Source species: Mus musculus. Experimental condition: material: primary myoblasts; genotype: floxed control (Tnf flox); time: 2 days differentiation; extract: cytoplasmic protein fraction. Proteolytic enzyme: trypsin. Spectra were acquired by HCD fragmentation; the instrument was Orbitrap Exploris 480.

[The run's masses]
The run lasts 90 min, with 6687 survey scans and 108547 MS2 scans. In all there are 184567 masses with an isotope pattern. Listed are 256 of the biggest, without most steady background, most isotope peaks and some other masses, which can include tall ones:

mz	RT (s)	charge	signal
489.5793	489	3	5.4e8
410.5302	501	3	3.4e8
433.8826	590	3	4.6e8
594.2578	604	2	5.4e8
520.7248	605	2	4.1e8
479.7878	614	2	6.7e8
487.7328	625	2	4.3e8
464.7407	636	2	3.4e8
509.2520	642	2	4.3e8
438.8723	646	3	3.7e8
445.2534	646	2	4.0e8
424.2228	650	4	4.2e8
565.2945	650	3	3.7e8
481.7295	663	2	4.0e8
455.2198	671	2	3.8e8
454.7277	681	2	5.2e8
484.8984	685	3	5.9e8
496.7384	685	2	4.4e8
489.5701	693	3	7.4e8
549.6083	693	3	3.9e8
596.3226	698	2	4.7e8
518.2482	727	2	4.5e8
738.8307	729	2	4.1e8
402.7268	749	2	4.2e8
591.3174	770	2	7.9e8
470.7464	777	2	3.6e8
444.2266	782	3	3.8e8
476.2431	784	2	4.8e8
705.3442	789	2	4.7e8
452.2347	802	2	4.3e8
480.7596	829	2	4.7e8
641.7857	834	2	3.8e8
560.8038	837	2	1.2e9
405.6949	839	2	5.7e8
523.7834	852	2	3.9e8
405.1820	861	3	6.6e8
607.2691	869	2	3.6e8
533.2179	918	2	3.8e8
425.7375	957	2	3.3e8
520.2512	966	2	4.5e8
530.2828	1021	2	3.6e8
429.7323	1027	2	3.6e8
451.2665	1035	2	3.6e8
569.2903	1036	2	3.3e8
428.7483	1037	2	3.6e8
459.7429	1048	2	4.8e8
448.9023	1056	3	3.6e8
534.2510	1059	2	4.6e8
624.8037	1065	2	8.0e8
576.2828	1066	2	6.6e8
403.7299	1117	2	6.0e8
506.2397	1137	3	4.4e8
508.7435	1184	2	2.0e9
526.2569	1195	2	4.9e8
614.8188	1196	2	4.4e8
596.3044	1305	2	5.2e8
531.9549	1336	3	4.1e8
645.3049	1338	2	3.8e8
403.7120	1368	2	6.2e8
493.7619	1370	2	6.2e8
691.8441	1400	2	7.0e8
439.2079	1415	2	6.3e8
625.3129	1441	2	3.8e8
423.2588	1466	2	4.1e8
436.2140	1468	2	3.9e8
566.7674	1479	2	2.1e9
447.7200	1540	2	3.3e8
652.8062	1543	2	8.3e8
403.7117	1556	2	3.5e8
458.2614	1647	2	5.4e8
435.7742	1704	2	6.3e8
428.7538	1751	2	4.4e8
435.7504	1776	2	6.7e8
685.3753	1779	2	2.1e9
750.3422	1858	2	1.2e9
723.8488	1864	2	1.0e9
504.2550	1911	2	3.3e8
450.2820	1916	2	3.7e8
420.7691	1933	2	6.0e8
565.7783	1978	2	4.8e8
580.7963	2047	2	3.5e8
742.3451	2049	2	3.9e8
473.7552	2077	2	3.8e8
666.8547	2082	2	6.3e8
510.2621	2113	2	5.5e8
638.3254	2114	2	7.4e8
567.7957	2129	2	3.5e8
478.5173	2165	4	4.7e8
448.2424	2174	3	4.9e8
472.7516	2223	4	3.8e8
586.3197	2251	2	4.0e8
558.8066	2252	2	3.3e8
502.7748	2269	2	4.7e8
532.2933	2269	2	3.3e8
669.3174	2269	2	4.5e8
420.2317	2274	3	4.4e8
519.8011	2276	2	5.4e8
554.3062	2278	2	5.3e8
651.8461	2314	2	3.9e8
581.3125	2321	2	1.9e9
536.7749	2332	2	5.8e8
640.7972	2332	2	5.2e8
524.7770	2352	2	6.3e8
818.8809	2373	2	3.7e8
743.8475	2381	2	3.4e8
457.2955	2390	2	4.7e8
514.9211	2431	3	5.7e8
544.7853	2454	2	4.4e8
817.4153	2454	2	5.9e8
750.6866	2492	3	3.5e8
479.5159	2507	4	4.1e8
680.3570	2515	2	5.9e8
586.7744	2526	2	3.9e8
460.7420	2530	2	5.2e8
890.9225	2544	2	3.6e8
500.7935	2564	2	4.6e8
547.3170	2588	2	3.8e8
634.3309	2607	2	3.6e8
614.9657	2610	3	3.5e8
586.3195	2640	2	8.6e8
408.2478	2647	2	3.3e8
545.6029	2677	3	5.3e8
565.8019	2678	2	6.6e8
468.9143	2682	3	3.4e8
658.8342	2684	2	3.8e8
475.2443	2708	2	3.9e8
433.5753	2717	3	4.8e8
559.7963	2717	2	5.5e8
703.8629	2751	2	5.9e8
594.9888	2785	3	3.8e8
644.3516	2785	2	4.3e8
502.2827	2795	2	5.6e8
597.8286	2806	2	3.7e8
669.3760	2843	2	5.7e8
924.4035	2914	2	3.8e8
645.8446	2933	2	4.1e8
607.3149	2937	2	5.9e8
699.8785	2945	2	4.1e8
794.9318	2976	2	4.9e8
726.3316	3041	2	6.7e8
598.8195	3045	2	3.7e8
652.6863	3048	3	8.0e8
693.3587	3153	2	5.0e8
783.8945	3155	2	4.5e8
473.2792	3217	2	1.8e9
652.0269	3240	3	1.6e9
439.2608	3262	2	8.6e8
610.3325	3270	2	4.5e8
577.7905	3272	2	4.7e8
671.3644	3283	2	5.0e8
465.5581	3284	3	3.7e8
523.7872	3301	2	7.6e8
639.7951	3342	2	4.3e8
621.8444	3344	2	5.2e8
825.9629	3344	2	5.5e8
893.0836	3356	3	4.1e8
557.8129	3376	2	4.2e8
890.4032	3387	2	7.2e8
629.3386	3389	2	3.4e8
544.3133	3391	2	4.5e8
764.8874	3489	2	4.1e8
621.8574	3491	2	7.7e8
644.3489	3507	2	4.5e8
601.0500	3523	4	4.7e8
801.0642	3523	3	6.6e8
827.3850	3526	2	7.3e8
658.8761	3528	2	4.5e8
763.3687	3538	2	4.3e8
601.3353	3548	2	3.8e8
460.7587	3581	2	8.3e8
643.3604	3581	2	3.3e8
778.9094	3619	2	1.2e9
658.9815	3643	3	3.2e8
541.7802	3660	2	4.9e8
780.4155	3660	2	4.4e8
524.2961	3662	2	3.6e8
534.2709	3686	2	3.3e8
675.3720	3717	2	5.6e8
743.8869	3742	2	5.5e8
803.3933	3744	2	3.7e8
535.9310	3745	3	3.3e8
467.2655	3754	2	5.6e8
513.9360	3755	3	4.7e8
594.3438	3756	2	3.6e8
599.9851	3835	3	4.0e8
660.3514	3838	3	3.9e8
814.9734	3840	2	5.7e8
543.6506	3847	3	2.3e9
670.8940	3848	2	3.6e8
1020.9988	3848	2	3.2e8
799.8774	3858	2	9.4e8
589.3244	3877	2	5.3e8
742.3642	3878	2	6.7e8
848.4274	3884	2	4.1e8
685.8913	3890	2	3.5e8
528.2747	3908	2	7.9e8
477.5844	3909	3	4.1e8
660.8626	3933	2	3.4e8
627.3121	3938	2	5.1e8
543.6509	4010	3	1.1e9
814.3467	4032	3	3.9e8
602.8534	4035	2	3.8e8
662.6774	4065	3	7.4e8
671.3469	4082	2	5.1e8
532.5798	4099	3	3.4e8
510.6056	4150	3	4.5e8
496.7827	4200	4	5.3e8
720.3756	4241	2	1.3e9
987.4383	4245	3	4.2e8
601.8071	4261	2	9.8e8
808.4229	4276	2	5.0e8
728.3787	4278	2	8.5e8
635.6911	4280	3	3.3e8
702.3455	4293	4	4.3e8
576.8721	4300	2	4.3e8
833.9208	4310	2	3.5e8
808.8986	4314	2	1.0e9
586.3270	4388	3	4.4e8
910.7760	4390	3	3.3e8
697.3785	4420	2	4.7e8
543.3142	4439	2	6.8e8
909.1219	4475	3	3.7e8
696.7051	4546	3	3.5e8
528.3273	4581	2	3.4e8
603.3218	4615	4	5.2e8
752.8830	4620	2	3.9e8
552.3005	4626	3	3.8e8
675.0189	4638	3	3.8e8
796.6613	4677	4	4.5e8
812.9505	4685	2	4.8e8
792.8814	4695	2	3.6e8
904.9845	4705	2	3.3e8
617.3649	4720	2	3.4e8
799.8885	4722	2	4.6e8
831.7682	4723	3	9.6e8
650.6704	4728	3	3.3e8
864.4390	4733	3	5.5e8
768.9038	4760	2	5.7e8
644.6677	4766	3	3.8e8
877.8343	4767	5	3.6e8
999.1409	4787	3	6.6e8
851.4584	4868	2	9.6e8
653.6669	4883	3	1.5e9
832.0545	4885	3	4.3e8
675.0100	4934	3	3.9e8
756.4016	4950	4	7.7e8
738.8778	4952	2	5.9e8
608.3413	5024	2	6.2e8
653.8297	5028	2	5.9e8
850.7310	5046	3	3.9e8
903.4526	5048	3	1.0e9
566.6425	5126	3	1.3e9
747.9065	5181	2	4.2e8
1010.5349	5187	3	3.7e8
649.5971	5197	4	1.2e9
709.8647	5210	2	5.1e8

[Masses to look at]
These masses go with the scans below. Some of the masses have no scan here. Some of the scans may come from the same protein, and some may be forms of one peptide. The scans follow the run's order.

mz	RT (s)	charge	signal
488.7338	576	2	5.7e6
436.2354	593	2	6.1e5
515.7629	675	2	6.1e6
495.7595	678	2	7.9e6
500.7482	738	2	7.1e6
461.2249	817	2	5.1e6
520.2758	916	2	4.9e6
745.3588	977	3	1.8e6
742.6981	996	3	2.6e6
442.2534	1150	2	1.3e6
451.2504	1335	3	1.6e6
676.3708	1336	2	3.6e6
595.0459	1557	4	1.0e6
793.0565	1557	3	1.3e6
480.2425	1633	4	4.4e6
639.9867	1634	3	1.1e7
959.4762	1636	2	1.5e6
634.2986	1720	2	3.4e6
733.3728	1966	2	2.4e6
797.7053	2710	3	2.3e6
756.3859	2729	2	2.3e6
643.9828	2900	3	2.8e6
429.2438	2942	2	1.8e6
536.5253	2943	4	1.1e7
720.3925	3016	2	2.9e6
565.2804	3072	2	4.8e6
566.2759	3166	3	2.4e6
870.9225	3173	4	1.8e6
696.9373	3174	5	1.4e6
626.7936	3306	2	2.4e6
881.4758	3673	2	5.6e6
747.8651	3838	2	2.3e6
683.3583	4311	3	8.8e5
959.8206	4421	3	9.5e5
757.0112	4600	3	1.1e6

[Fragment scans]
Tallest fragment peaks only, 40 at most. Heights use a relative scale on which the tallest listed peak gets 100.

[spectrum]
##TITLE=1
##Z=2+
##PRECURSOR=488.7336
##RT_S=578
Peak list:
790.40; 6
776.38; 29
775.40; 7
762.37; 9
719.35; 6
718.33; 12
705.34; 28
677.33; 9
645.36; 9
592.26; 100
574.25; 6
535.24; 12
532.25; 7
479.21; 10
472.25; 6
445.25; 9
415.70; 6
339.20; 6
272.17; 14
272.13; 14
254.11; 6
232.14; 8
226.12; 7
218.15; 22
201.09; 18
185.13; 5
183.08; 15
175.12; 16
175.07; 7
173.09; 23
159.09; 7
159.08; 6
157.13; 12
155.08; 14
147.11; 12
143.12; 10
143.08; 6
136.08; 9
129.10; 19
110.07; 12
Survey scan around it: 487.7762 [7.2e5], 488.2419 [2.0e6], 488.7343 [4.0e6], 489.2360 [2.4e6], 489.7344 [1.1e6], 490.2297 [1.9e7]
Interpretation: EAALGSDDAK (99%)
Protein: Signal transducer and activator of transcription (Stat2, Q3UDU1)
Assignments: y_1 at 147.11; y_2 at 218.15; y_5 at 535.24; y_6 at 592.26; y_7 at 705.34; y_8 at 776.38; b_2 at 201.09; b_3 at 272.13; y_1-H2O at 129.10; y_6-H2O at 574.25; y_9-NH3++ at 415.70; b_2-H2O at 183.08; b_3-H2O at 254.11; a_2 at 173.09; int AA at 143.08; int AL-CO at 157.13; int AL at 185.13

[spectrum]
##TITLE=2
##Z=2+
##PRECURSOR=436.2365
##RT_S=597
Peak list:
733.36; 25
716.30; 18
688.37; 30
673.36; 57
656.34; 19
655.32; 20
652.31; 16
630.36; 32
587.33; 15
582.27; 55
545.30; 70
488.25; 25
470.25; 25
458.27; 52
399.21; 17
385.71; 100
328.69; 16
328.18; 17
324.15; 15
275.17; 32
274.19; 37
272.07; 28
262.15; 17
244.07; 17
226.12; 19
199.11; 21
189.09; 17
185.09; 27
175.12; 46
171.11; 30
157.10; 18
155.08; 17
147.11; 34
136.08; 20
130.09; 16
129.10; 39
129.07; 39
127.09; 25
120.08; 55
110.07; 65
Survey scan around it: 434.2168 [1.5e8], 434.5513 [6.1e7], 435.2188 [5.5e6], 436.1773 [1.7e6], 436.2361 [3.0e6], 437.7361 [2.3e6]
Interpretation: TPQSPVSR (99%)
Protein: FH1/FH2 domain-containing protein 1 (Fhod1, Q6P9Q4)
Assignments: y_1 at 175.12; y_2 at 262.15; y_4 at 458.27; y_5 at 545.30; y_6 at 673.36; y_7++ at 385.71; b_2 at 199.11; y_6-NH3 at 656.34; y_6-H2O++ at 328.18; a_2 at 171.11

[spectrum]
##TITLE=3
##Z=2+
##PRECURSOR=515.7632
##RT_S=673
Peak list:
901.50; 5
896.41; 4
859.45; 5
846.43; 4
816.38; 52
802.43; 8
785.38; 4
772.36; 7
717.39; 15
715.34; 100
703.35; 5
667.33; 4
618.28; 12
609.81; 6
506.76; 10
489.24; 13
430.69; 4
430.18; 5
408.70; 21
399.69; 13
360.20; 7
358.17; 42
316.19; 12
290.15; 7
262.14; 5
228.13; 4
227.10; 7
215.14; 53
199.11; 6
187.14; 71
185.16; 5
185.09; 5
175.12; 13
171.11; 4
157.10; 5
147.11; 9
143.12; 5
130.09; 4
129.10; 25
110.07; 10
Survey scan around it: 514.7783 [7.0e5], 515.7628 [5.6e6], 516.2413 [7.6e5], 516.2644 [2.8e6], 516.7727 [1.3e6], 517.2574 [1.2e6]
Interpretation: TLTPEEGQR (99%)
Protein: Signal transducer and activator of transcription (Stat2, Q3UDU1)
Assignments: y_1 at 175.12; y_3 at 360.20; y_4 at 489.24; y_5 at 618.28; y_6 at 715.34; y_6++ at 358.17; y_7 at 816.38; y_7++ at 408.70; b_2 at 215.14; b_3 at 316.19; y_7-H2O++ at 399.69; a_2 at 187.14; precursor-H2O++ at 506.76; int TP-CO at 171.11; int TP at 199.11; int PE at 227.10

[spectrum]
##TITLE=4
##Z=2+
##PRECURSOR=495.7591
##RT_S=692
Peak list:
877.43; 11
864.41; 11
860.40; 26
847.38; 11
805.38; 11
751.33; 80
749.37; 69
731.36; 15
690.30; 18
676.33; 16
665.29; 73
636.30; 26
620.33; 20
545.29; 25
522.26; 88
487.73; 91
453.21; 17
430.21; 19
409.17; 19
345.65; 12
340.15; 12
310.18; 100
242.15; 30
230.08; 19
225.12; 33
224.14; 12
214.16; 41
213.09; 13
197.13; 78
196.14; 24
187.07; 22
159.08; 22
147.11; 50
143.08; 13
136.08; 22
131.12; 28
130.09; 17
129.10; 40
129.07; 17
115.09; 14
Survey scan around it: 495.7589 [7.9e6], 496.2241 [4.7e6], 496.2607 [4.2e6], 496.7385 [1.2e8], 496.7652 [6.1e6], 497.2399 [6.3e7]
Interpretation: LQEGSESLK (99%)
Protein: Signal transducer and activator of transcription (Stat2, Q3UDU1)
Assignments: y_1 at 147.11; y_6 at 620.33; y_7 at 749.37; y_8 at 877.43; b_2 at 242.15; y_1-H2O at 129.10; y_1-NH3 at 130.09; y_5-H2O at 545.29; y_7-H2O at 731.36; y_8-NH3 at 860.40; y_8-H2O++ at 430.21; b_2-H2O at 224.14; b_2-NH3 at 225.12; a_2 at 214.16
Likely interfering peptide: QIDNPDYK/2 at m/z 496.74, with y_2 at 310.18; y_4 at 522.26; y_5 at 636.30; y_6 at 751.33; y_7 at 864.41

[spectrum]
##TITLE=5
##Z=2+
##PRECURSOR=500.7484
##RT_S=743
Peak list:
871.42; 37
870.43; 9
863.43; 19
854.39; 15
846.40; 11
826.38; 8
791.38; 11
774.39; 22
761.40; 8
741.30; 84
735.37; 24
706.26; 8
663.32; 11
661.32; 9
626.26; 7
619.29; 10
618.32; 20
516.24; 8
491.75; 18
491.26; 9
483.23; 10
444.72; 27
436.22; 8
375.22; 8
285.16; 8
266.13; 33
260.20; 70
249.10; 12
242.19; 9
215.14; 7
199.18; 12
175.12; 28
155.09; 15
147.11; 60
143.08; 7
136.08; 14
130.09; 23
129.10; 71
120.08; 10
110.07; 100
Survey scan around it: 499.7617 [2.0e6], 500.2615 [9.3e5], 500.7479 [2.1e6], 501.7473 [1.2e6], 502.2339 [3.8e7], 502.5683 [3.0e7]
Interpretation: HQC[Carbamidomethyl]SIDLK (99%)
Protein: Protein DDI1 homolog 2 (Ddi2, A2ADY9) (or a close relative)
Assignments: y_1 at 147.11; y_2 at 260.20; y_3 at 375.22; y_6 at 735.37; y_7 at 863.43; b_2 at 266.13; b_6 at 741.30; b_7 at 854.39; y_1-H2O at 129.10; y_1-NH3 at 130.09; y_2-H2O at 242.19; y_7-NH3 at 846.40; b_2-NH3 at 249.10; precursor-H2O++ at 491.75; H immonium at 110.07

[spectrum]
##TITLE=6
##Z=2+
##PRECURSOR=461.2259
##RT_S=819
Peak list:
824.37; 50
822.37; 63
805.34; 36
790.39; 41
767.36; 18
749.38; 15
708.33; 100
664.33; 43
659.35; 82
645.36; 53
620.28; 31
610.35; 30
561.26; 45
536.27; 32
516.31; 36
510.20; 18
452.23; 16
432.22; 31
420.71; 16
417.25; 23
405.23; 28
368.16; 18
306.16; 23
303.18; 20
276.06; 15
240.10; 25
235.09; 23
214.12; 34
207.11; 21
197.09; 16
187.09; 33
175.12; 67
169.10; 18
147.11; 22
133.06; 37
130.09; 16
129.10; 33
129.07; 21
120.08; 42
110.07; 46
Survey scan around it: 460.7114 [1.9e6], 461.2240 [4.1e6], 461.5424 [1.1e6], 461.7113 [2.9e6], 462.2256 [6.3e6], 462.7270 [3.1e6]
Interpretation: VNFEEQR (99%)
Protein: Signal transducer and activator of transcription (Stat2, Q3UDU1)
Assignments: y_1 at 175.12; y_2 at 303.18; y_3 at 432.22; y_4 at 561.26; y_5 at 708.33; y_6 at 822.37; b_2 at 214.12; y_6-NH3 at 805.34; b_2-NH3 at 197.09; F immonium at 120.08

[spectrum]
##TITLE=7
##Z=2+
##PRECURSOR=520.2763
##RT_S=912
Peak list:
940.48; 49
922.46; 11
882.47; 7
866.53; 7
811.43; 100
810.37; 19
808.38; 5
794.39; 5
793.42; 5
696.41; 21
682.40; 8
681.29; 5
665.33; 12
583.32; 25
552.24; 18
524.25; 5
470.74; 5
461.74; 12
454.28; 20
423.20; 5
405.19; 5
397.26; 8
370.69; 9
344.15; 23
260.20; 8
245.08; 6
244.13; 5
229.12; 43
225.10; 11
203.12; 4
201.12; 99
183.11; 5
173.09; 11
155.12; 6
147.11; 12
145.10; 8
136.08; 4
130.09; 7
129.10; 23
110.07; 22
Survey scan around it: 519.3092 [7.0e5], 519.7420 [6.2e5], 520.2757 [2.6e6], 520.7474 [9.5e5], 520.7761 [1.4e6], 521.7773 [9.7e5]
Interpretation: VEDLEGHIK (99%)
Protein: Early endosome antigen 1 (Eea1, Q8BL66)
Assignments: y_1 at 147.11; y_2 at 260.20; y_3 at 397.26; y_4 at 454.28; y_5 at 583.32; y_6 at 696.41; y_7 at 811.43; y_8 at 940.48; y_8++ at 470.74; b_2 at 229.12; b_3 at 344.15; y_1-H2O at 129.10; y_1-NH3 at 130.09; y_7-H2O at 793.42; y_8-H2O at 922.46; y_8-H2O++ at 461.74; a_2 at 201.12; int ED at 245.08; H immonium at 110.07

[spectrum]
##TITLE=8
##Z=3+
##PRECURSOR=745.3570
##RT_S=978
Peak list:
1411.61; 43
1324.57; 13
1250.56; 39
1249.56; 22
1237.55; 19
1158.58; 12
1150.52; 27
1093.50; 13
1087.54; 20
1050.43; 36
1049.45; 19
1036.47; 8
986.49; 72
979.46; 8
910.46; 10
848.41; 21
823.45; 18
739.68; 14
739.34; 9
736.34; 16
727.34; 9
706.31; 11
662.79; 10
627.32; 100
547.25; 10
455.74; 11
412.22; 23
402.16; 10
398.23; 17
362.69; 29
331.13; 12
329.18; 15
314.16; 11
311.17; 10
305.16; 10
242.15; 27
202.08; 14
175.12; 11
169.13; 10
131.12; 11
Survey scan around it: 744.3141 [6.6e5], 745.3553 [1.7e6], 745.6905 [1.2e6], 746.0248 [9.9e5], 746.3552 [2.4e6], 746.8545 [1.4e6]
Interpretation: RSPATNPVSSSGGGMSDDDKIR (99%)
Protein: Conserved oligomeric Golgi complex subunit 2 (Cog2, Q921L5)
Assignments: y_1 at 175.12; y_7 at 848.41; y_8 at 979.46; y_9 at 1036.47; y_10 at 1093.50; y_10++ at 547.25; y_11 at 1150.52; y_12 at 1237.55; y_13 at 1324.57; y_13++ at 662.79; y_14 at 1411.61; y_14++ at 706.31; b_4 at 412.22; b_6 at 627.32; b_6++ at 314.16; b_7++ at 362.69; b_8 at 823.45; b_9 at 910.46; b_9++ at 455.74; b_6-H2O++ at 305.16; precursor-H2O+++ at 739.34; precursor-NH3+++ at 739.68; int SGG at 202.08; int NPV at 311.17

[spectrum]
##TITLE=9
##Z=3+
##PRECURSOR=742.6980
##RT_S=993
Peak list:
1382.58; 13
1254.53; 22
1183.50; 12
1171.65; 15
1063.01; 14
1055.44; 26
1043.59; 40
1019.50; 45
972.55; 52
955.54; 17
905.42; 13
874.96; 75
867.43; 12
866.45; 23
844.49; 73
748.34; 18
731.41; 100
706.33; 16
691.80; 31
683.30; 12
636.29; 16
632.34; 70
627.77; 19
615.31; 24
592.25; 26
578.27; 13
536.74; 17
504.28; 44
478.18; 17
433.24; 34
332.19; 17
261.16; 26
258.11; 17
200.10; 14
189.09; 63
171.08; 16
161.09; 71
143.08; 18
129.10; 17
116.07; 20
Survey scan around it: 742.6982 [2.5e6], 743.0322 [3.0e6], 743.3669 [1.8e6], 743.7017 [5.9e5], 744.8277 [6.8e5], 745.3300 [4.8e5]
Interpretation: TSSSDPHQSQQAQLVQATANK (99%)
Protein: Signal transducer and activator of transcription (Stat2, Q3UDU1)
Assignments: y_2 at 261.16; y_3 at 332.19; y_4 at 433.24; y_5 at 504.28; y_6 at 632.34; y_7 at 731.41; y_8 at 844.49; y_9 at 972.55; y_10 at 1043.59; y_11 at 1171.65; y_16++ at 874.96; y_19++ at 1019.50; y_20++ at 1063.01; b_2 at 189.09; b_5 at 478.18; b_10 at 1055.44; b_11 at 1183.50; b_11++ at 592.25; b_12 at 1254.53; b_12++ at 627.77; b_13 at 1382.58; b_13++ at 691.80; b_14++ at 748.34; y_1-H2O at 129.10; y_6-NH3 at 615.31; y_16-NH3++ at 866.45; b_2-H2O at 171.08; b_3-H2O at 258.11; b_13-NH3++ at 683.30; a_2 at 161.09; int QA at 200.10; int PHQSQ at 578.27; int PHQSQQ at 706.33

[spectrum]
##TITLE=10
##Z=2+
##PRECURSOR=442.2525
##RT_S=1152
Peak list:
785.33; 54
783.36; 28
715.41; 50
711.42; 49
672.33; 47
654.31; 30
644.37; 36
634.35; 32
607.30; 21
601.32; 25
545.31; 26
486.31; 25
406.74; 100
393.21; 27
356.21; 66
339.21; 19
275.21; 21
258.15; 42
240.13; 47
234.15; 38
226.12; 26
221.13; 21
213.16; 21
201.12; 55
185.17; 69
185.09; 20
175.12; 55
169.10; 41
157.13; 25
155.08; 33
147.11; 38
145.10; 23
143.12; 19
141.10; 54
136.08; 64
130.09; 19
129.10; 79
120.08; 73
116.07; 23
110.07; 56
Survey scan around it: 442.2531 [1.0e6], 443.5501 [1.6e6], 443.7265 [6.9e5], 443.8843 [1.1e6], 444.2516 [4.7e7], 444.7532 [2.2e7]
Interpretation: ATPQLPTR (95%)
Protein: AN1-type zinc finger protein 2B (Zfand2b, Q91X58)
Assignments: y_1 at 175.12; y_4 at 486.31; y_6 at 711.42; y_6++ at 356.21; y_7++ at 406.74; b_2-H2O at 155.08; a_2 at 145.10; int PQL at 339.21

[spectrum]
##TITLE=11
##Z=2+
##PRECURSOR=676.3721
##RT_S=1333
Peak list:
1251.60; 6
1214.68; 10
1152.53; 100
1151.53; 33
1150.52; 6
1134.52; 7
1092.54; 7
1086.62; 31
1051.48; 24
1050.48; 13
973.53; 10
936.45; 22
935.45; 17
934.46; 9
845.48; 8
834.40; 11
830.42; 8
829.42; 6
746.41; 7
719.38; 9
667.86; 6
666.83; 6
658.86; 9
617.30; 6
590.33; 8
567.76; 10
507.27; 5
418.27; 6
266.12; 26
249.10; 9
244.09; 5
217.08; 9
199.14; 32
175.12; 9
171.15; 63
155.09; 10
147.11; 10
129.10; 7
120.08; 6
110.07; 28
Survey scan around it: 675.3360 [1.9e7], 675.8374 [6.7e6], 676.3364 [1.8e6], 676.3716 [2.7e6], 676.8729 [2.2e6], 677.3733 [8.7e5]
Interpretation: HQLQVQAESALK (99%)
Protein: Early endosome antigen 1 (Eea1, Q8BL66)
Assignments: y_1 at 147.11; y_4 at 418.27; y_7 at 746.41; y_8 at 845.48; y_9 at 973.53; y_10 at 1086.62; y_11 at 1214.68; b_2 at 266.12; b_4 at 507.27; b_10 at 1092.54; y_1-H2O at 129.10; b_2-NH3 at 249.10; precursor-NH3++ at 667.86; H immonium at 110.07

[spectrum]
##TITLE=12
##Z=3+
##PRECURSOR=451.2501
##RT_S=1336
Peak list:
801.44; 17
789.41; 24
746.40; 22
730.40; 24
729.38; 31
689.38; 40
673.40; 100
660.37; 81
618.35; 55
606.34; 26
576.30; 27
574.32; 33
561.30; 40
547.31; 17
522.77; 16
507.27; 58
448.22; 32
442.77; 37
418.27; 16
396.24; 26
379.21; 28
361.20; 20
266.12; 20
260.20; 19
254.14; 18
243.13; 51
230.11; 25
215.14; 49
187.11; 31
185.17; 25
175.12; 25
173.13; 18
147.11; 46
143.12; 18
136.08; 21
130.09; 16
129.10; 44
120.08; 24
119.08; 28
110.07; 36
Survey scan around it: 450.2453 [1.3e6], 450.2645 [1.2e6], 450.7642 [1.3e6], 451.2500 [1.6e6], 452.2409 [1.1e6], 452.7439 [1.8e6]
Same neutral mass as scan 11, at another charge and at about the same time. The peaks in common include that scan's b_2, b_4, y_1, y_4 and y_7.
Interpretation: HQLQVQAESALK (99%)
Protein: Early endosome antigen 1 (Eea1, Q8BL66)
Assignments: y_1 at 147.11; y_2 at 260.20; y_4 at 418.27; y_5 at 547.31; y_6 at 618.35; y_7 at 746.40; b_2 at 266.12; b_3 at 379.21; b_4 at 507.27; b_4++ at 254.14; b_5 at 606.34; y_1-H2O at 129.10; y_1-NH3 at 130.09; y_7-NH3 at 729.38; b_3-H2O at 361.20; H immonium at 110.07

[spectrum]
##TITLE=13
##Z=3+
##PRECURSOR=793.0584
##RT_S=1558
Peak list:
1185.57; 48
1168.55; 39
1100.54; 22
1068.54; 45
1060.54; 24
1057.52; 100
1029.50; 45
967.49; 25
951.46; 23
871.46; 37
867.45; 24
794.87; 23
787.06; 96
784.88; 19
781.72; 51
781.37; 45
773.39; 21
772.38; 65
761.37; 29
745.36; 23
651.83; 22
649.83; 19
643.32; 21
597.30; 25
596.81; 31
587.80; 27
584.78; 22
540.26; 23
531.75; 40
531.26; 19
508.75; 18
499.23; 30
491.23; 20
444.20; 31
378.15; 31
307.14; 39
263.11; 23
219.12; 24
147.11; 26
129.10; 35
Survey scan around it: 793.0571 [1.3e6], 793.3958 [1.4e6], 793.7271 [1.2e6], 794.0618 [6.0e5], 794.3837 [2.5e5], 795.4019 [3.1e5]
Interpretation: EEKEQHGLQLQGEVSQLHC[Carbamidomethyl]K (99%)
Protein: Early endosome antigen 1 (Eea1, Q8BL66)
Assignments: y_1 at 147.11; y_2 at 307.14; y_3 at 444.20; y_6 at 772.38; y_9 at 1057.52; y_10 at 1185.57; y_11++ at 649.83; y_15++ at 867.45; b_8 at 951.46; b_9++ at 540.26; b_10++ at 596.81; b_17++ at 967.49; y_1-H2O at 129.10; y_10-NH3 at 1168.55; y_10-NH3++ at 584.78; b_9-H2O++ at 531.26; b_9-NH3++ at 531.75; b_10-H2O++ at 587.80; b_11-H2O++ at 651.83; b_13-NH3++ at 745.36; precursor-H2O+++ at 787.06

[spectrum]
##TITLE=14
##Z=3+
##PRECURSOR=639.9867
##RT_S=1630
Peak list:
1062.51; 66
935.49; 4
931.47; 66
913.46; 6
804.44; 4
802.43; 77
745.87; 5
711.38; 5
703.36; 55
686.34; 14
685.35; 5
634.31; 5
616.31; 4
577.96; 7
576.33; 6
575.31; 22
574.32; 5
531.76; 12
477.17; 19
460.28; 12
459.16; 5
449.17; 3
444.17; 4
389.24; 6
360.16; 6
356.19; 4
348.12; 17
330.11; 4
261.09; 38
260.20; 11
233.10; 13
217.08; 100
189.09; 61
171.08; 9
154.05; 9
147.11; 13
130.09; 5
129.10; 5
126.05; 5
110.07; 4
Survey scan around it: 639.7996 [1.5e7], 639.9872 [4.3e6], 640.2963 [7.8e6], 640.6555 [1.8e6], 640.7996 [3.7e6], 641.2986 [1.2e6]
Interpretation: ADLQNHLDTAQHALQDK (90%)
Protein: Early endosome antigen 1 (Eea1, Q8BL66)
Assignments: y_1 at 147.11; y_5 at 574.32; y_6 at 711.38; y_6++ at 356.19; y_13++ at 745.87; y_15+++ at 577.96; y_16+++ at 616.31; y_1-H2O at 129.10; y_1-NH3 at 130.09; precursor-NH3+++ at 634.31; H immonium at 110.07
Likely interfering peptide: SEMEVQDAELK/2 at m/z 639.80, with b_2 at 217.08; y_2 at 260.20; b_3 at 348.12; y_3 at 389.24; y_4 at 460.28; b_4 at 477.17; y_5 at 575.31; y_6 at 703.36; y_7 at 802.43; y_8 at 931.47; y_9 at 1062.51

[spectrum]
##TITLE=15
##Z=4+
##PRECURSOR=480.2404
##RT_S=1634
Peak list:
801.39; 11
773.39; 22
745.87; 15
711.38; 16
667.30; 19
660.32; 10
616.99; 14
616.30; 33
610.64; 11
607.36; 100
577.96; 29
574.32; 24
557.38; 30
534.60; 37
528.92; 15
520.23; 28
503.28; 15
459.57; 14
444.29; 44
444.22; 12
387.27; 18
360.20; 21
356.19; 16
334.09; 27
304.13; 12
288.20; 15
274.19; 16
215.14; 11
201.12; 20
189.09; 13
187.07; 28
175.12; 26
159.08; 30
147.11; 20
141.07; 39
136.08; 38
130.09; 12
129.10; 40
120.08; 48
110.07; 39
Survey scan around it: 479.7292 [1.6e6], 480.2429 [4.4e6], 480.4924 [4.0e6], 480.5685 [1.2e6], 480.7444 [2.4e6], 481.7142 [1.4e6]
Same neutral mass as scan 14, in a different charge state and at about the same time. The peaks in common include that scan's y_1, y_5, y_6, y_6++, y_13++, y_15+++ and y_16+++.
Interpretation: ADLQNHLDTAQHALQDK (99%)
Protein: Early endosome antigen 1 (Eea1, Q8BL66)
Assignments: y_1 at 147.11; y_4 at 503.28; y_5 at 574.32; y_6 at 711.38; y_6++ at 356.19; y_12+++ at 459.57; y_13++ at 745.87; y_15+++ at 577.96; y_16+++ at 616.30; b_2 at 187.07; y_1-H2O at 129.10; y_1-NH3 at 130.09; y_14-NH3++ at 801.39; a_2 at 159.08; H immonium at 110.07
Likely interfering peptide: SKIC[Carbamidomethyl]ANVFC[Carbamidomethyl]GAGR/3 at m/z 480.57, with y_1 at 175.12; y_4 at 360.20; y_5 at 520.23; y_6 at 667.30; b_7 at 773.39

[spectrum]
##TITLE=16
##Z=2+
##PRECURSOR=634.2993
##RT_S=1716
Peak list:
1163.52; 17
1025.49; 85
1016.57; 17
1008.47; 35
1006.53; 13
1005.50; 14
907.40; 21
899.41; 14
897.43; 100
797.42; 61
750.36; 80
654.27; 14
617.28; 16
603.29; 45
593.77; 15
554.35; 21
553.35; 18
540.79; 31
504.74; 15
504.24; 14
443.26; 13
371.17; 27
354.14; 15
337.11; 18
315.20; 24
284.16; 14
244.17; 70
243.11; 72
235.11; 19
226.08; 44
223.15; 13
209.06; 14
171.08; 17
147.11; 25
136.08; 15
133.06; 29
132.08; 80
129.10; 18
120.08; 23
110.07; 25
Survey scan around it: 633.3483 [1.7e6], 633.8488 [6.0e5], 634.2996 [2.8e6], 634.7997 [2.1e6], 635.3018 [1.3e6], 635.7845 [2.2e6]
Interpretation: NQQFFC[Carbamidomethyl]QAPK (99%)
Protein: Signal transducer and activator of transcription (Stat2, Q3UDU1)
Assignments: y_1 at 147.11; y_2 at 244.17; y_3 at 315.20; y_4 at 443.26; y_5 at 603.29; y_6 at 750.36; y_7 at 897.43; y_8 at 1025.49; b_2 at 243.11; b_3 at 371.17; y_1-H2O at 129.10; y_8-NH3 at 1008.47; y_8-NH3++ at 504.74; b_2-NH3 at 226.08; b_3-NH3 at 354.14; F immonium at 120.08

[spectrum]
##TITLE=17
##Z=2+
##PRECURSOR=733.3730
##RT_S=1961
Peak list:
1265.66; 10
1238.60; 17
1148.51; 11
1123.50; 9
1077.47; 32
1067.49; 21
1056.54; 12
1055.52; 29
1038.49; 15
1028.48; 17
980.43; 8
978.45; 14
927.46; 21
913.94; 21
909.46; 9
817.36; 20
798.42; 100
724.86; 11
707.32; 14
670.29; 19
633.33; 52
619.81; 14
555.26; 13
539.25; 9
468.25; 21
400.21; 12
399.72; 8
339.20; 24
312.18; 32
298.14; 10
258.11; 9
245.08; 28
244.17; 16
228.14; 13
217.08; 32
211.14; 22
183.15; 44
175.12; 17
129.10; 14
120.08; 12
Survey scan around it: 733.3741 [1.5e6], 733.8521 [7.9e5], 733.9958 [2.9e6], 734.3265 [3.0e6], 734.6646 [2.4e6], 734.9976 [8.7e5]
Interpretation: AEPIQEPPTC[Carbamidomethyl]VPK (99%)
Protein: FH1/FH2 domain-containing protein 1 (Fhod1, Q6P9Q4)
Assignments: y_2 at 244.17; y_7 at 798.42; y_7++ at 399.72; y_8 at 927.46; y_9 at 1055.52; y_11 at 1265.66; y_11++ at 633.33; b_3 at 298.14; b_10 at 1123.50; y_1-H2O at 129.10; y_8-H2O at 909.46; y_9-NH3 at 1038.49; precursor-NH3++ at 724.86; int PIQ at 339.20; int EPIQ at 468.25; int PPTC[Carbamidomethyl]V at 555.26

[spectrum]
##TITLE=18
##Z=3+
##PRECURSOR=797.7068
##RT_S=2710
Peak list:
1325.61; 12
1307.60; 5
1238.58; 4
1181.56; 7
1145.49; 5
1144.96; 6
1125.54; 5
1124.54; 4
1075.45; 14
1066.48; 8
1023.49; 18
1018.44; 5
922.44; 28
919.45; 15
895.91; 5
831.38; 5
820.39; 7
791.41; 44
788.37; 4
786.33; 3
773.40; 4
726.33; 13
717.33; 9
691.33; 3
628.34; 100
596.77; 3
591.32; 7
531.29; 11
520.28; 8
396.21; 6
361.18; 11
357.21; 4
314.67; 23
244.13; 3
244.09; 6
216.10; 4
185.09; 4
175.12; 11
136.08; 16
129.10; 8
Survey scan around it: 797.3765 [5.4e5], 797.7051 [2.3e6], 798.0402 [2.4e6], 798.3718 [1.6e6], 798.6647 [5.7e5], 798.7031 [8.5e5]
Interpretation: none found
Part of the spectrum fits: KDLYANNVM[Oxidation]SGGTTMYPGIADR/3 at m/z 797.37, with y_1 at 175.12; b_3 at 357.21; y_3 at 361.18; b_4 at 520.28; y_5 at 531.29; y_6 at 628.34; y_7 at 791.41; y_8 at 922.44; y_9 at 1023.49; y_10 at 1124.54; y_11 at 1181.56; y_12 at 1238.58; y_13 at 1325.61

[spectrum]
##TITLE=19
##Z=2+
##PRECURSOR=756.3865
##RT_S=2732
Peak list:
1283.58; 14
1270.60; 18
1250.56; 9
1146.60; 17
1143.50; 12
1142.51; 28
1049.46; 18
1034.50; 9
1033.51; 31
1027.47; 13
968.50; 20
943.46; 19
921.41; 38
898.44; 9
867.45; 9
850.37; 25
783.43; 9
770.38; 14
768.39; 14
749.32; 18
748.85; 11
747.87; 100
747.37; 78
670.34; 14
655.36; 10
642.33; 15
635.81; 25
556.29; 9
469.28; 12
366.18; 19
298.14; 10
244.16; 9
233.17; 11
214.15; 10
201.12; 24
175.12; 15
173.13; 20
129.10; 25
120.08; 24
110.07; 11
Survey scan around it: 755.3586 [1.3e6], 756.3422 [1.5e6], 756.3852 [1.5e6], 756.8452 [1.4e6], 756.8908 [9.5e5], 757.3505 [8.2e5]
Interpretation: QLKDEQDVFSFR (90%)
Protein: Signal transducer and activator of transcription (Stat2, Q3UDU1)
Assignments: y_1 at 175.12; y_4 at 556.29; y_5 at 655.36; y_6 at 770.38; y_7 at 898.44; y_8 at 1027.47; y_9 at 1142.51; y_10 at 1270.60; y_10++ at 635.81; a_2 at 214.15; precursor-H2O++ at 747.37; precursor-NH3++ at 747.87; F immonium at 120.08

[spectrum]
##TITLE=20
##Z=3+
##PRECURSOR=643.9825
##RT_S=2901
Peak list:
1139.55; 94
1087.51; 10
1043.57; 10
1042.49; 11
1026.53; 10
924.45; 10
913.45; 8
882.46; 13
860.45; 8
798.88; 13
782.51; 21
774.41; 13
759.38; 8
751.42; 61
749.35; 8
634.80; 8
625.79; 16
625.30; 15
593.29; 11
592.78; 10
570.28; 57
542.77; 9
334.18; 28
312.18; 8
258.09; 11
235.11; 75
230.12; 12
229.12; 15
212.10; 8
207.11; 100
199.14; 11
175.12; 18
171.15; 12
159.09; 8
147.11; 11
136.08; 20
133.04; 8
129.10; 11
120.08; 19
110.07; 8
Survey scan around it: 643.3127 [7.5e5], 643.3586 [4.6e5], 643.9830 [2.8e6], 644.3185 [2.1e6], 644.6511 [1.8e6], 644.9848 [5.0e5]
Interpretation: SFVVETQPC[Carbamidomethyl]MPQTLHR (99%)
Protein: Signal transducer and activator of transcription (Stat2, Q3UDU1)
Assignments: y_1 at 175.12; y_2 at 312.18; y_6 at 751.42; y_7 at 882.46; y_8 at 1042.49; y_9 at 1139.55; y_9++ at 570.28; y_12++ at 749.35; y_13++ at 798.88; b_2 at 235.11; b_3 at 334.18; y_10-H2O++ at 625.30; y_10-NH3++ at 625.79; y_15-NH3++ at 913.45; a_2 at 207.11; int VV-CO at 171.15; int VV at 199.14; int TQ-H2O at 212.10; int VE at 229.12; int TQ at 230.12; int PC[Carbamidomethyl] at 258.09; H immonium at 110.07; F immonium at 120.08; C(cam) immonium at 133.04

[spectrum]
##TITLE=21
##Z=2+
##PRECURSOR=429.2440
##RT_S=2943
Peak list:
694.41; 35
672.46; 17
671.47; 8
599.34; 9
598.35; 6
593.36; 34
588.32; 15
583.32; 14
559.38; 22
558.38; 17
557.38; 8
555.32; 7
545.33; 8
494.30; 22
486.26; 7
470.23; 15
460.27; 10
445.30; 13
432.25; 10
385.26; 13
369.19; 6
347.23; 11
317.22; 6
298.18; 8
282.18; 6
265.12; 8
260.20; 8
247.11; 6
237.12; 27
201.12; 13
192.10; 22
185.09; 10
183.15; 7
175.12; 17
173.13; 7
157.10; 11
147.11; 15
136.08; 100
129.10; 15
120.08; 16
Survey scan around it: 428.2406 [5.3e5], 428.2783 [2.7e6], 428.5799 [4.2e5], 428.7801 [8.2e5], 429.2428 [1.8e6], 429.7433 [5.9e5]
Interpretation: YTVFSLK (99%)
Protein: Signal transducer and activator of transcription (Stat2, Q3UDU1)
Assignments: y_1 at 147.11; y_2 at 260.20; y_3 at 347.23; y_4 at 494.30; y_5 at 593.36; y_6 at 694.41; b_2 at 265.12; y_1-H2O at 129.10; b_2-H2O at 247.11; a_2 at 237.12; int TV-CO at 173.13; int TV at 201.12; F immonium at 120.08; Y immonium at 136.08

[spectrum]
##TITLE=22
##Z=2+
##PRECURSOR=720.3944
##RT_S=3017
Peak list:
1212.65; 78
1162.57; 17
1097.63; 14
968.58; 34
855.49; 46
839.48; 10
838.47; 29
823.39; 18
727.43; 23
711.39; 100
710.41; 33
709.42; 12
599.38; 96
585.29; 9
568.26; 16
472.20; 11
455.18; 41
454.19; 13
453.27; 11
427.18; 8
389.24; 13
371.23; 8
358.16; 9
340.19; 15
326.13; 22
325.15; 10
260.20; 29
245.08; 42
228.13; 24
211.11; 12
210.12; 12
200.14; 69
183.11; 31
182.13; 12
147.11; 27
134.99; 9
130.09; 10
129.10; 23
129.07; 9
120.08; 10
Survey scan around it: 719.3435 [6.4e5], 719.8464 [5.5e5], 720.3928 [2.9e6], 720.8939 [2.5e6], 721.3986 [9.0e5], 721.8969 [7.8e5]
Interpretation: QVDELQQPLELK (99%)
Protein: Signal transducer and activator of transcription (Stat2, Q3UDU1)
Assignments: y_1 at 147.11; y_2 at 260.20; y_3 at 389.24; y_5 at 599.38; y_6 at 727.43; y_7 at 855.49; y_8 at 968.58; y_9 at 1097.63; y_10 at 1212.65; b_2 at 228.13; b_4 at 472.20; b_5 at 585.29; y_1-H2O at 129.10; y_1-NH3 at 130.09; y_3-H2O at 371.23; y_6-H2O at 709.42; y_6-NH3 at 710.41; y_7-NH3 at 838.47; b_2-H2O at 210.12; b_2-NH3 at 211.11; b_3-H2O at 325.15; b_3-NH3 at 326.13; b_4-H2O at 454.19; b_4-NH3 at 455.18; b_5-NH3 at 568.26; b_7-H2O at 823.39; b_10-H2O at 1162.57; a_2 at 200.14; precursor-H2O++ at 711.39; int DE at 245.08; int PLE at 340.19; int DEL at 358.16; int PLEL at 453.27

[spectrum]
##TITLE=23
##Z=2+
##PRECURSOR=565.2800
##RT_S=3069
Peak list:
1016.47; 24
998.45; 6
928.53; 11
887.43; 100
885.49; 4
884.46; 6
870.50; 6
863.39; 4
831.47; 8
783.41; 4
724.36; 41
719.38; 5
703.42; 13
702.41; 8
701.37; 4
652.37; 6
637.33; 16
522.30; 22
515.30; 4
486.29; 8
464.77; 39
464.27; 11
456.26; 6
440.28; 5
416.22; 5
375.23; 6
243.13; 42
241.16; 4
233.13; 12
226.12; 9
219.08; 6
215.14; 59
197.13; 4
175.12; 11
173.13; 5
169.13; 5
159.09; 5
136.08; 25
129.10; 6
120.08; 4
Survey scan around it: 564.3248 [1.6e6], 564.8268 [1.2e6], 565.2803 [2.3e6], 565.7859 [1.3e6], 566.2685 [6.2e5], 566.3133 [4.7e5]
Interpretation: LEYSDFSIR (99%)
Protein: Acylphosphatase-2 (Acyp2, P56375)
Assignments: y_1 at 175.12; y_3 at 375.23; y_4 at 522.30; y_5 at 637.33; y_6 at 724.36; y_7 at 887.43; y_8 at 1016.47; b_2 at 243.13; y_8-H2O at 998.45; a_2 at 215.14; F immonium at 120.08; Y immonium at 136.08

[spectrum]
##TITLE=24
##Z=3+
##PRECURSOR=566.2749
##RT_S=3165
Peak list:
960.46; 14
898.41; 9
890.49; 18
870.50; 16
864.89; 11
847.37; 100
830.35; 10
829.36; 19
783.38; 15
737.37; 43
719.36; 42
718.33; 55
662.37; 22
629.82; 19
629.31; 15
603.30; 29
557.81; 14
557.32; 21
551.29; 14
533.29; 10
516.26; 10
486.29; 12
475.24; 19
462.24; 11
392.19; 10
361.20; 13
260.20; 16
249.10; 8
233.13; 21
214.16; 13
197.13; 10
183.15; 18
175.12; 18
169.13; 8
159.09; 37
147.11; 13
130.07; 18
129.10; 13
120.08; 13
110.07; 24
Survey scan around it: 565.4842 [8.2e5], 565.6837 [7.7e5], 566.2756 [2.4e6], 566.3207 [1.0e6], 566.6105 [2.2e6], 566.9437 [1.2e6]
Interpretation: QHLATWIEDQNWR (90%)
Protein: Signal transducer and activator of transcription (Stat2, Q3UDU1)
Assignments: y_1 at 175.12; y_2 at 361.20; y_3 at 475.24; y_4 at 603.30; y_5 at 718.33; y_6 at 847.37; y_7 at 960.46; b_5 at 551.29; b_6 at 737.37; y_6-H2O at 829.36; y_6-NH3 at 830.35; b_2-NH3 at 249.10; b_5-H2O at 533.29; b_6-H2O at 719.36; H immonium at 110.07; W immonium at 159.09

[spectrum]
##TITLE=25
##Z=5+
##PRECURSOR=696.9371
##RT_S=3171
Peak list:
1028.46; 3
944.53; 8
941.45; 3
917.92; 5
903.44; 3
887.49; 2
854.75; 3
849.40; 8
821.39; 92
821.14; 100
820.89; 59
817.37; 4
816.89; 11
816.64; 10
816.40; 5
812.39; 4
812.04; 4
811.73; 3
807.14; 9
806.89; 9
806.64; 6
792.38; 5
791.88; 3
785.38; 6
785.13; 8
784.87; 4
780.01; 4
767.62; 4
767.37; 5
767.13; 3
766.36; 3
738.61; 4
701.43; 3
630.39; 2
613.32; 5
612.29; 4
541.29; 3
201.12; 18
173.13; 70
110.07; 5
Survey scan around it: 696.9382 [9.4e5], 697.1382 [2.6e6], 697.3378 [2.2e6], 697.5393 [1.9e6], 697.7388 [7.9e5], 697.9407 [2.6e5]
Interpretation: SLGSADELFKHYQAVHDAGNDSGHGGEAGLALTR (90%)
Protein: Early endosome antigen 1 (Eea1, Q8BL66)
Assignments: y_6 at 630.39; y_7 at 701.43; y_9 at 887.49; y_10 at 944.53; y_11++ at 541.29; y_13++ at 613.32; y_17++ at 791.88; y_18++ at 849.40; y_19++ at 917.92; y_19+++ at 612.29; y_26+++ at 903.44; b_2 at 201.12; b_17-NH3++ at 941.45; a_2 at 173.13; H immonium at 110.07; y_17++ isotope at 792.38

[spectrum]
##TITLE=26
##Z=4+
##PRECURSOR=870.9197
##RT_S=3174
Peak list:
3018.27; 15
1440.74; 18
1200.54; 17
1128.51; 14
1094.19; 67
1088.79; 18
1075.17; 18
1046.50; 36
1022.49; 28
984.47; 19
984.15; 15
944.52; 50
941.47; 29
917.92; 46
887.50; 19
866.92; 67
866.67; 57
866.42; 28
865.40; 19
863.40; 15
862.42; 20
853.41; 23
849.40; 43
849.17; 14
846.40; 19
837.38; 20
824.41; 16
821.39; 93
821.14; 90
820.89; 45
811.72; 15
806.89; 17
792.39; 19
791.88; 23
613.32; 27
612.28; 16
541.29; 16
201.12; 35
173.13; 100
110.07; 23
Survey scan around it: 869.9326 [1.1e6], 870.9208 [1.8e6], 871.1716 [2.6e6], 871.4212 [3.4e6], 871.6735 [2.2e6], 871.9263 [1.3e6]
Same neutral mass as scan 25, at another charge and at about the same time. The peaks in common include that scan's y_9, y_10, y_11++, y_13++, y_17++, y_18++, y_19++ and y_19+++.
Interpretation: SLGSADELFKHYQAVHDAGNDSGHGGEAGLALTR (90%)
Protein: Early endosome antigen 1 (Eea1, Q8BL66)
Assignments: y_9 at 887.50; y_10 at 944.52; y_11++ at 541.29; y_13++ at 613.32; y_17++ at 791.88; y_18++ at 849.40; y_19++ at 917.92; y_19+++ at 612.28; y_24+++ at 811.72; y_28+++ at 984.15; y_29+++ at 1022.49; y_31+++ at 1075.17; y_32+++ at 1094.19; y_32++++ at 820.89; y_33++++ at 849.17; b_2 at 201.12; b_21++ at 1128.51; b_23++ at 1200.54; b_24+++ at 846.40; b_25+++ at 865.40; a_2 at 173.13; precursor-H2O++++ at 866.42; precursor-NH3++++ at 866.67; H immonium at 110.07; y_32++++ isotope at 821.14; y_32++++ 2nd isotope at 821.39; precursor-NH3++++ isotope at 866.92

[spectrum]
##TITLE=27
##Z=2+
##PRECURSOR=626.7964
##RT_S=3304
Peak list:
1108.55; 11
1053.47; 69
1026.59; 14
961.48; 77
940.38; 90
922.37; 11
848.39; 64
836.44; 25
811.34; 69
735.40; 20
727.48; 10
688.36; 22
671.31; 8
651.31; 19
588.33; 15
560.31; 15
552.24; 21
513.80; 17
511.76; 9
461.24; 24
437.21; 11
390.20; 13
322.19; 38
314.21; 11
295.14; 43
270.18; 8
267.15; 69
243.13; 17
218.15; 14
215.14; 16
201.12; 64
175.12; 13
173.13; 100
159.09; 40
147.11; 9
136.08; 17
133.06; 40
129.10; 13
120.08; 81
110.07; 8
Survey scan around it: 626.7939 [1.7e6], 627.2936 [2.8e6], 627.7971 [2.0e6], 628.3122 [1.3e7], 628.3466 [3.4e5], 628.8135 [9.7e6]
Interpretation: DDWTFHYLR (80%)
Protein: NADH dehydrogenase [ubiquinone] 1 alpha subcomplex subunit 10, mitochondrial (Ndufa10, Q99LC3), if the peptide is right
Assignments: y_1 at 175.12; y_4 at 588.33; y_5 at 735.40; y_6 at 836.44; y_7++ at 511.76; H immonium at 110.07; F immonium at 120.08; Y immonium at 136.08; W immonium at 159.09

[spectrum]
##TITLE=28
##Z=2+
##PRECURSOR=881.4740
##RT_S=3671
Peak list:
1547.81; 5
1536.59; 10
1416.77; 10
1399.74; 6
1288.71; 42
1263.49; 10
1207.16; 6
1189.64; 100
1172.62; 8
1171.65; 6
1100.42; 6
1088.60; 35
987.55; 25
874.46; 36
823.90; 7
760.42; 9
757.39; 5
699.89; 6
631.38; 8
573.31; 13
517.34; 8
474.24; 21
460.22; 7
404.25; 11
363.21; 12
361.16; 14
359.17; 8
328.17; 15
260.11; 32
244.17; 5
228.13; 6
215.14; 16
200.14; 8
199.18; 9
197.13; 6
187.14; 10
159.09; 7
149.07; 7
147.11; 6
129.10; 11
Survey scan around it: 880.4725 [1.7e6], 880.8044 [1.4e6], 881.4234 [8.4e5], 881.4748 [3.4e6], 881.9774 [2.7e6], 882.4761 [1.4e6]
Interpretation: LTMQVTTLNENLGTVK (99%)
Protein: Early endosome antigen 1 (Eea1, Q8BL66)
Assignments: y_1 at 147.11; y_4 at 404.25; y_5 at 517.34; y_6 at 631.38; y_7 at 760.42; y_8 at 874.46; y_9 at 987.55; y_10 at 1088.60; y_11 at 1189.64; y_12 at 1288.71; y_13 at 1416.77; y_14 at 1547.81; b_2 at 215.14; b_4 at 474.24; b_5 at 573.31; y_1-H2O at 129.10; y_11-NH3 at 1172.62; y_13-NH3 at 1399.74; y_13-H2O++ at 699.89; b_2-H2O at 197.13; b_3-H2O at 328.17; b_7-H2O at 757.39; a_2 at 187.14; int QV-CO at 200.14; int QV at 228.13; int MQ at 260.11; int MQV at 359.17; int TMQ at 361.16; int TMQV at 460.22

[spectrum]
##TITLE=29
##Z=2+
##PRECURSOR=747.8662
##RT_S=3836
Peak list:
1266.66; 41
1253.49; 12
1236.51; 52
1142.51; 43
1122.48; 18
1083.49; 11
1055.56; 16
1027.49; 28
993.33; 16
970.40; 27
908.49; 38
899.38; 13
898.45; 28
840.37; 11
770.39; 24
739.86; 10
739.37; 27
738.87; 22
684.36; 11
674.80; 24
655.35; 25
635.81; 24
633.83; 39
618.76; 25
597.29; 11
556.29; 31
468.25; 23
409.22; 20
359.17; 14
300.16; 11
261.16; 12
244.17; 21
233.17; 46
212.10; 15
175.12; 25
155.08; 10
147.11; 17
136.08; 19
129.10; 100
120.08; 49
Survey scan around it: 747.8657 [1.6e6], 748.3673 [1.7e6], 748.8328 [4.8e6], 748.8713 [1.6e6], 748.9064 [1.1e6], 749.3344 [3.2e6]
Against scan 19, this peptide measures about 17.04 Da lighter. Recurring here: that scan's y_1, y_4, y_5, y_6, y_7, y_8, y_9 and y_10++.
Interpretation: [Gln->pyro-Glu]-QLKDEQDVFSFR (99%)
Protein: Signal transducer and activator of transcription (Stat2, Q3UDU1)
Assignments: y_1 at 175.12; y_3 at 409.22; y_4 at 556.29; y_5 at 655.35; y_6 at 770.39; y_7 at 898.45; y_8 at 1027.49; y_9 at 1142.51; y_10++ at 635.81; b_4 at 468.25; b_5 at 597.29; b_7 at 840.37; precursor-H2O++ at 738.87; F immonium at 120.08; precursor-H2O++ isotope at 739.37

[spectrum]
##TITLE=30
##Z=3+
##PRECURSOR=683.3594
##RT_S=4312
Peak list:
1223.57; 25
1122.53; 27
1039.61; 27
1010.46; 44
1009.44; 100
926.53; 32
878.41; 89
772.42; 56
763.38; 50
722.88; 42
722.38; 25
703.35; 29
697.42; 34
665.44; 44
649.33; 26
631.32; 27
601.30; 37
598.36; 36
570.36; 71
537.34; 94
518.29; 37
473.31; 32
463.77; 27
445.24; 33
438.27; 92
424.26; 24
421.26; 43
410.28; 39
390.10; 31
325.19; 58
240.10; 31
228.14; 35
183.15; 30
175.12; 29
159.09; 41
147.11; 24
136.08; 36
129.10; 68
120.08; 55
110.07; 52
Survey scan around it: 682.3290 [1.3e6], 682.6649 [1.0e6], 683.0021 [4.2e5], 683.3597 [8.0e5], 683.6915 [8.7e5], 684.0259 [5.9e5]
Interpretation: KELVQVQTLMDNMTLER (99%)
Protein: Early endosome antigen 1 (Eea1, Q8BL66)
Assignments: y_1 at 175.12; y_4 at 518.29; y_5 at 649.33; y_6 at 763.38; y_7 at 878.41; y_8 at 1009.44; y_9 at 1122.53; y_10 at 1223.57; b_5 at 598.36; b_6 at 697.42; b_8 at 926.53; b_8++ at 463.77; b_9 at 1039.61; y_5-H2O at 631.32; a_5 at 570.36

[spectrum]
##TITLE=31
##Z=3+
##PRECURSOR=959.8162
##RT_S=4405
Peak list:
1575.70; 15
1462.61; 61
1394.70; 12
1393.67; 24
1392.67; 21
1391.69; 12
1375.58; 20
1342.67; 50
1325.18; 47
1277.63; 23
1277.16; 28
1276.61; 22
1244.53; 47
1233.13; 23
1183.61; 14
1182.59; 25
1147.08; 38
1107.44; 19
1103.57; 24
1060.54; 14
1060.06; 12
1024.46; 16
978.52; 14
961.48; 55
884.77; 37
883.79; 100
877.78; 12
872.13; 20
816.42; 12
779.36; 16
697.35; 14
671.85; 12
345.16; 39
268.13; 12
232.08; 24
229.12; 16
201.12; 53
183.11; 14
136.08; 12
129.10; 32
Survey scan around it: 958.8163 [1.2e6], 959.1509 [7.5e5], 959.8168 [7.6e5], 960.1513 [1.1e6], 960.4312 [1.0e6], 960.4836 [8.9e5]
Interpretation: EVPSTASSYVDSALKPLYQLQSGHGDK (90%)
Protein: Conserved oligomeric Golgi complex subunit 2 (Cog2, Q921L5)
Assignments: y_12 at 1342.67; y_12++ at 671.85; y_18++ at 978.52; y_19++ at 1060.06; y_20++ at 1103.57; y_21++ at 1147.08; y_22++ at 1182.59; y_23++ at 1233.13; y_24++ at 1276.61; y_25++ at 1325.18; b_2 at 229.12; y_1-H2O at 129.10; a_2 at 201.12; Y immonium at 136.08
Likely interfering peptide: AC[Carbamidomethyl]LISMGYNMGEAEFAR/2 at m/z 960.43, with b_2 at 232.08; b_3 at 345.16; y_9 at 1024.46; y_11 at 1244.53; y_12 at 1375.58; y_13 at 1462.61; y_14 at 1575.70

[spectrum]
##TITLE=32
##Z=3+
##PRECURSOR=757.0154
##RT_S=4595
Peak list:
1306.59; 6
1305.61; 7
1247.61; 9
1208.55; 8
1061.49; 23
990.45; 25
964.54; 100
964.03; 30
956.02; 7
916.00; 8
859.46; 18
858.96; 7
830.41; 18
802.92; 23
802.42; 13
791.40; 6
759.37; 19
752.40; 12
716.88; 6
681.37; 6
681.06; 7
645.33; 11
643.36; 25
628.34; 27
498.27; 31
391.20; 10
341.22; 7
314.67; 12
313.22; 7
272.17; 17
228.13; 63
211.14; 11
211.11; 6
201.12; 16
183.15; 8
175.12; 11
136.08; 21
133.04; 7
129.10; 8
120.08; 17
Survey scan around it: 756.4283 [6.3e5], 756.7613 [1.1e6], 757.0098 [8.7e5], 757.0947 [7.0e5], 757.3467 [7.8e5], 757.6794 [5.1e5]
Interpretation: VQYLEDTDPFAC[Carbamidomethyl]ANFPEPR (99%)
Protein: FH1/FH2 domain-containing protein 1 (Fhod1, Q6P9Q4)
Assignments: y_1 at 175.12; y_2 at 272.17; y_4 at 498.27; y_5 at 645.33; y_6 at 759.37; y_7 at 830.41; y_8 at 990.45; y_11 at 1305.61; b_2 at 228.13; b_3 at 391.20; b_9 at 1061.49; b_10 at 1208.55; b_2-NH3 at 211.11; F immonium at 120.08; C(cam) immonium at 133.04; Y immonium at 136.08

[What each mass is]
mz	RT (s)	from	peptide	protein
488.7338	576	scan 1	EAALGSDDAK	Stat2
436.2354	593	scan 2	TPQSPVSR	Fhod1
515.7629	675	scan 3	TLTPEEGQR	Stat2
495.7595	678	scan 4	LQEGSESLK	Stat2
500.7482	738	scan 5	HQC[Carbamidomethyl]SIDLK	Ddi2 (or a close relative)
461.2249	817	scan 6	VNFEEQR	Stat2
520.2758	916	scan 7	VEDLEGHIK	Eea1
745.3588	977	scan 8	RSPATNPVSSSGGGMSDDDKIR	Cog2
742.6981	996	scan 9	TSSSDPHQSQQAQLVQATANK	Stat2
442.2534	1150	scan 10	ATPQLPTR	Zfand2b
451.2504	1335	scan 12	HQLQVQAESALK	Eea1
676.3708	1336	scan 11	HQLQVQAESALK	Eea1
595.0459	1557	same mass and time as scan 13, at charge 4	EEKEQHGLQLQGEVSQLHC[Carbamidomethyl]K	Eea1
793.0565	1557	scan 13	EEKEQHGLQLQGEVSQLHC[Carbamidomethyl]K	Eea1
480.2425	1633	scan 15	ADLQNHLDTAQHALQDK	Eea1
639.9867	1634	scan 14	ADLQNHLDTAQHALQDK	Eea1
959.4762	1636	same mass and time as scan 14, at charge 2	ADLQNHLDTAQHALQDK	Eea1
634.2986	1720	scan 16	NQQFFC[Carbamidomethyl]QAPK	Stat2
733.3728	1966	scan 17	AEPIQEPPTC[Carbamidomethyl]VPK	Fhod1
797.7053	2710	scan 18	unlabelled	-
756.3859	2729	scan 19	QLKDEQDVFSFR	Stat2
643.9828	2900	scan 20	SFVVETQPC[Carbamidomethyl]MPQTLHR	Stat2
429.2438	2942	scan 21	YTVFSLK	Stat2
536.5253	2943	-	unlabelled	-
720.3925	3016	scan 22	QVDELQQPLELK	Stat2
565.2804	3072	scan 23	LEYSDFSIR	Acyp2
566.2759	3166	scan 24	QHLATWIEDQNWR	Stat2
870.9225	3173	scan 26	SLGSADELFKHYQAVHDAGNDSGHGGEAGLALTR	Eea1
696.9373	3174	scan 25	SLGSADELFKHYQAVHDAGNDSGHGGEAGLALTR	Eea1
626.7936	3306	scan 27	DDWTFHYLR (uncertain)	Ndufa10, if the peptide is right
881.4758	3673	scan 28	LTMQVTTLNENLGTVK	Eea1
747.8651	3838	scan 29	[Gln->pyro-Glu]-QLKDEQDVFSFR	Stat2
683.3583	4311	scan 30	KELVQVQTLMDNMTLER	Eea1
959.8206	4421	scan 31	EVPSTASSYVDSALKPLYQLQSGHGDK	Cog2
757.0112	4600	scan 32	VQYLEDTDPFAC[Carbamidomethyl]ANFPEPR	Fhod1

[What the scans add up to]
- Scans 1, 3, 4, 6, 9, 16, 19, 20, 21, 22, 24 and 29: 11 peptides of Signal transducer and activator of transcription (Stat2, Q3UDU1). These scans cover residues 33-55, 164-182, 184-204, 315-330, 350-358, 384-392, 479-488, 680-686 and 700-711 of its 931 residues.
- Scans 2, 17 and 32: 3 peptides of FH1/FH2 domain-containing protein 1 (Fhod1, Q6P9Q4). These scans cover residues 20-38, 499-506 and 530-542 of its 1197 residues.
- Scans 7, 11, 12, 13, 14, 15, 25, 26, 28 and 30: 7 peptides of Early endosome antigen 1 (Eea1, Q8BL66). These scans cover residues 49-82, 228-244, 403-422, 663-679, 725-733, 899-910 and 1239-1254 of its 1411 residues.
- Scans 8 and 31: 2 peptides of Conserved oligomeric Golgi complex subunit 2 (Cog2, Q921L5). These scans cover residues 591-617 and 664-685 of its 731 residues.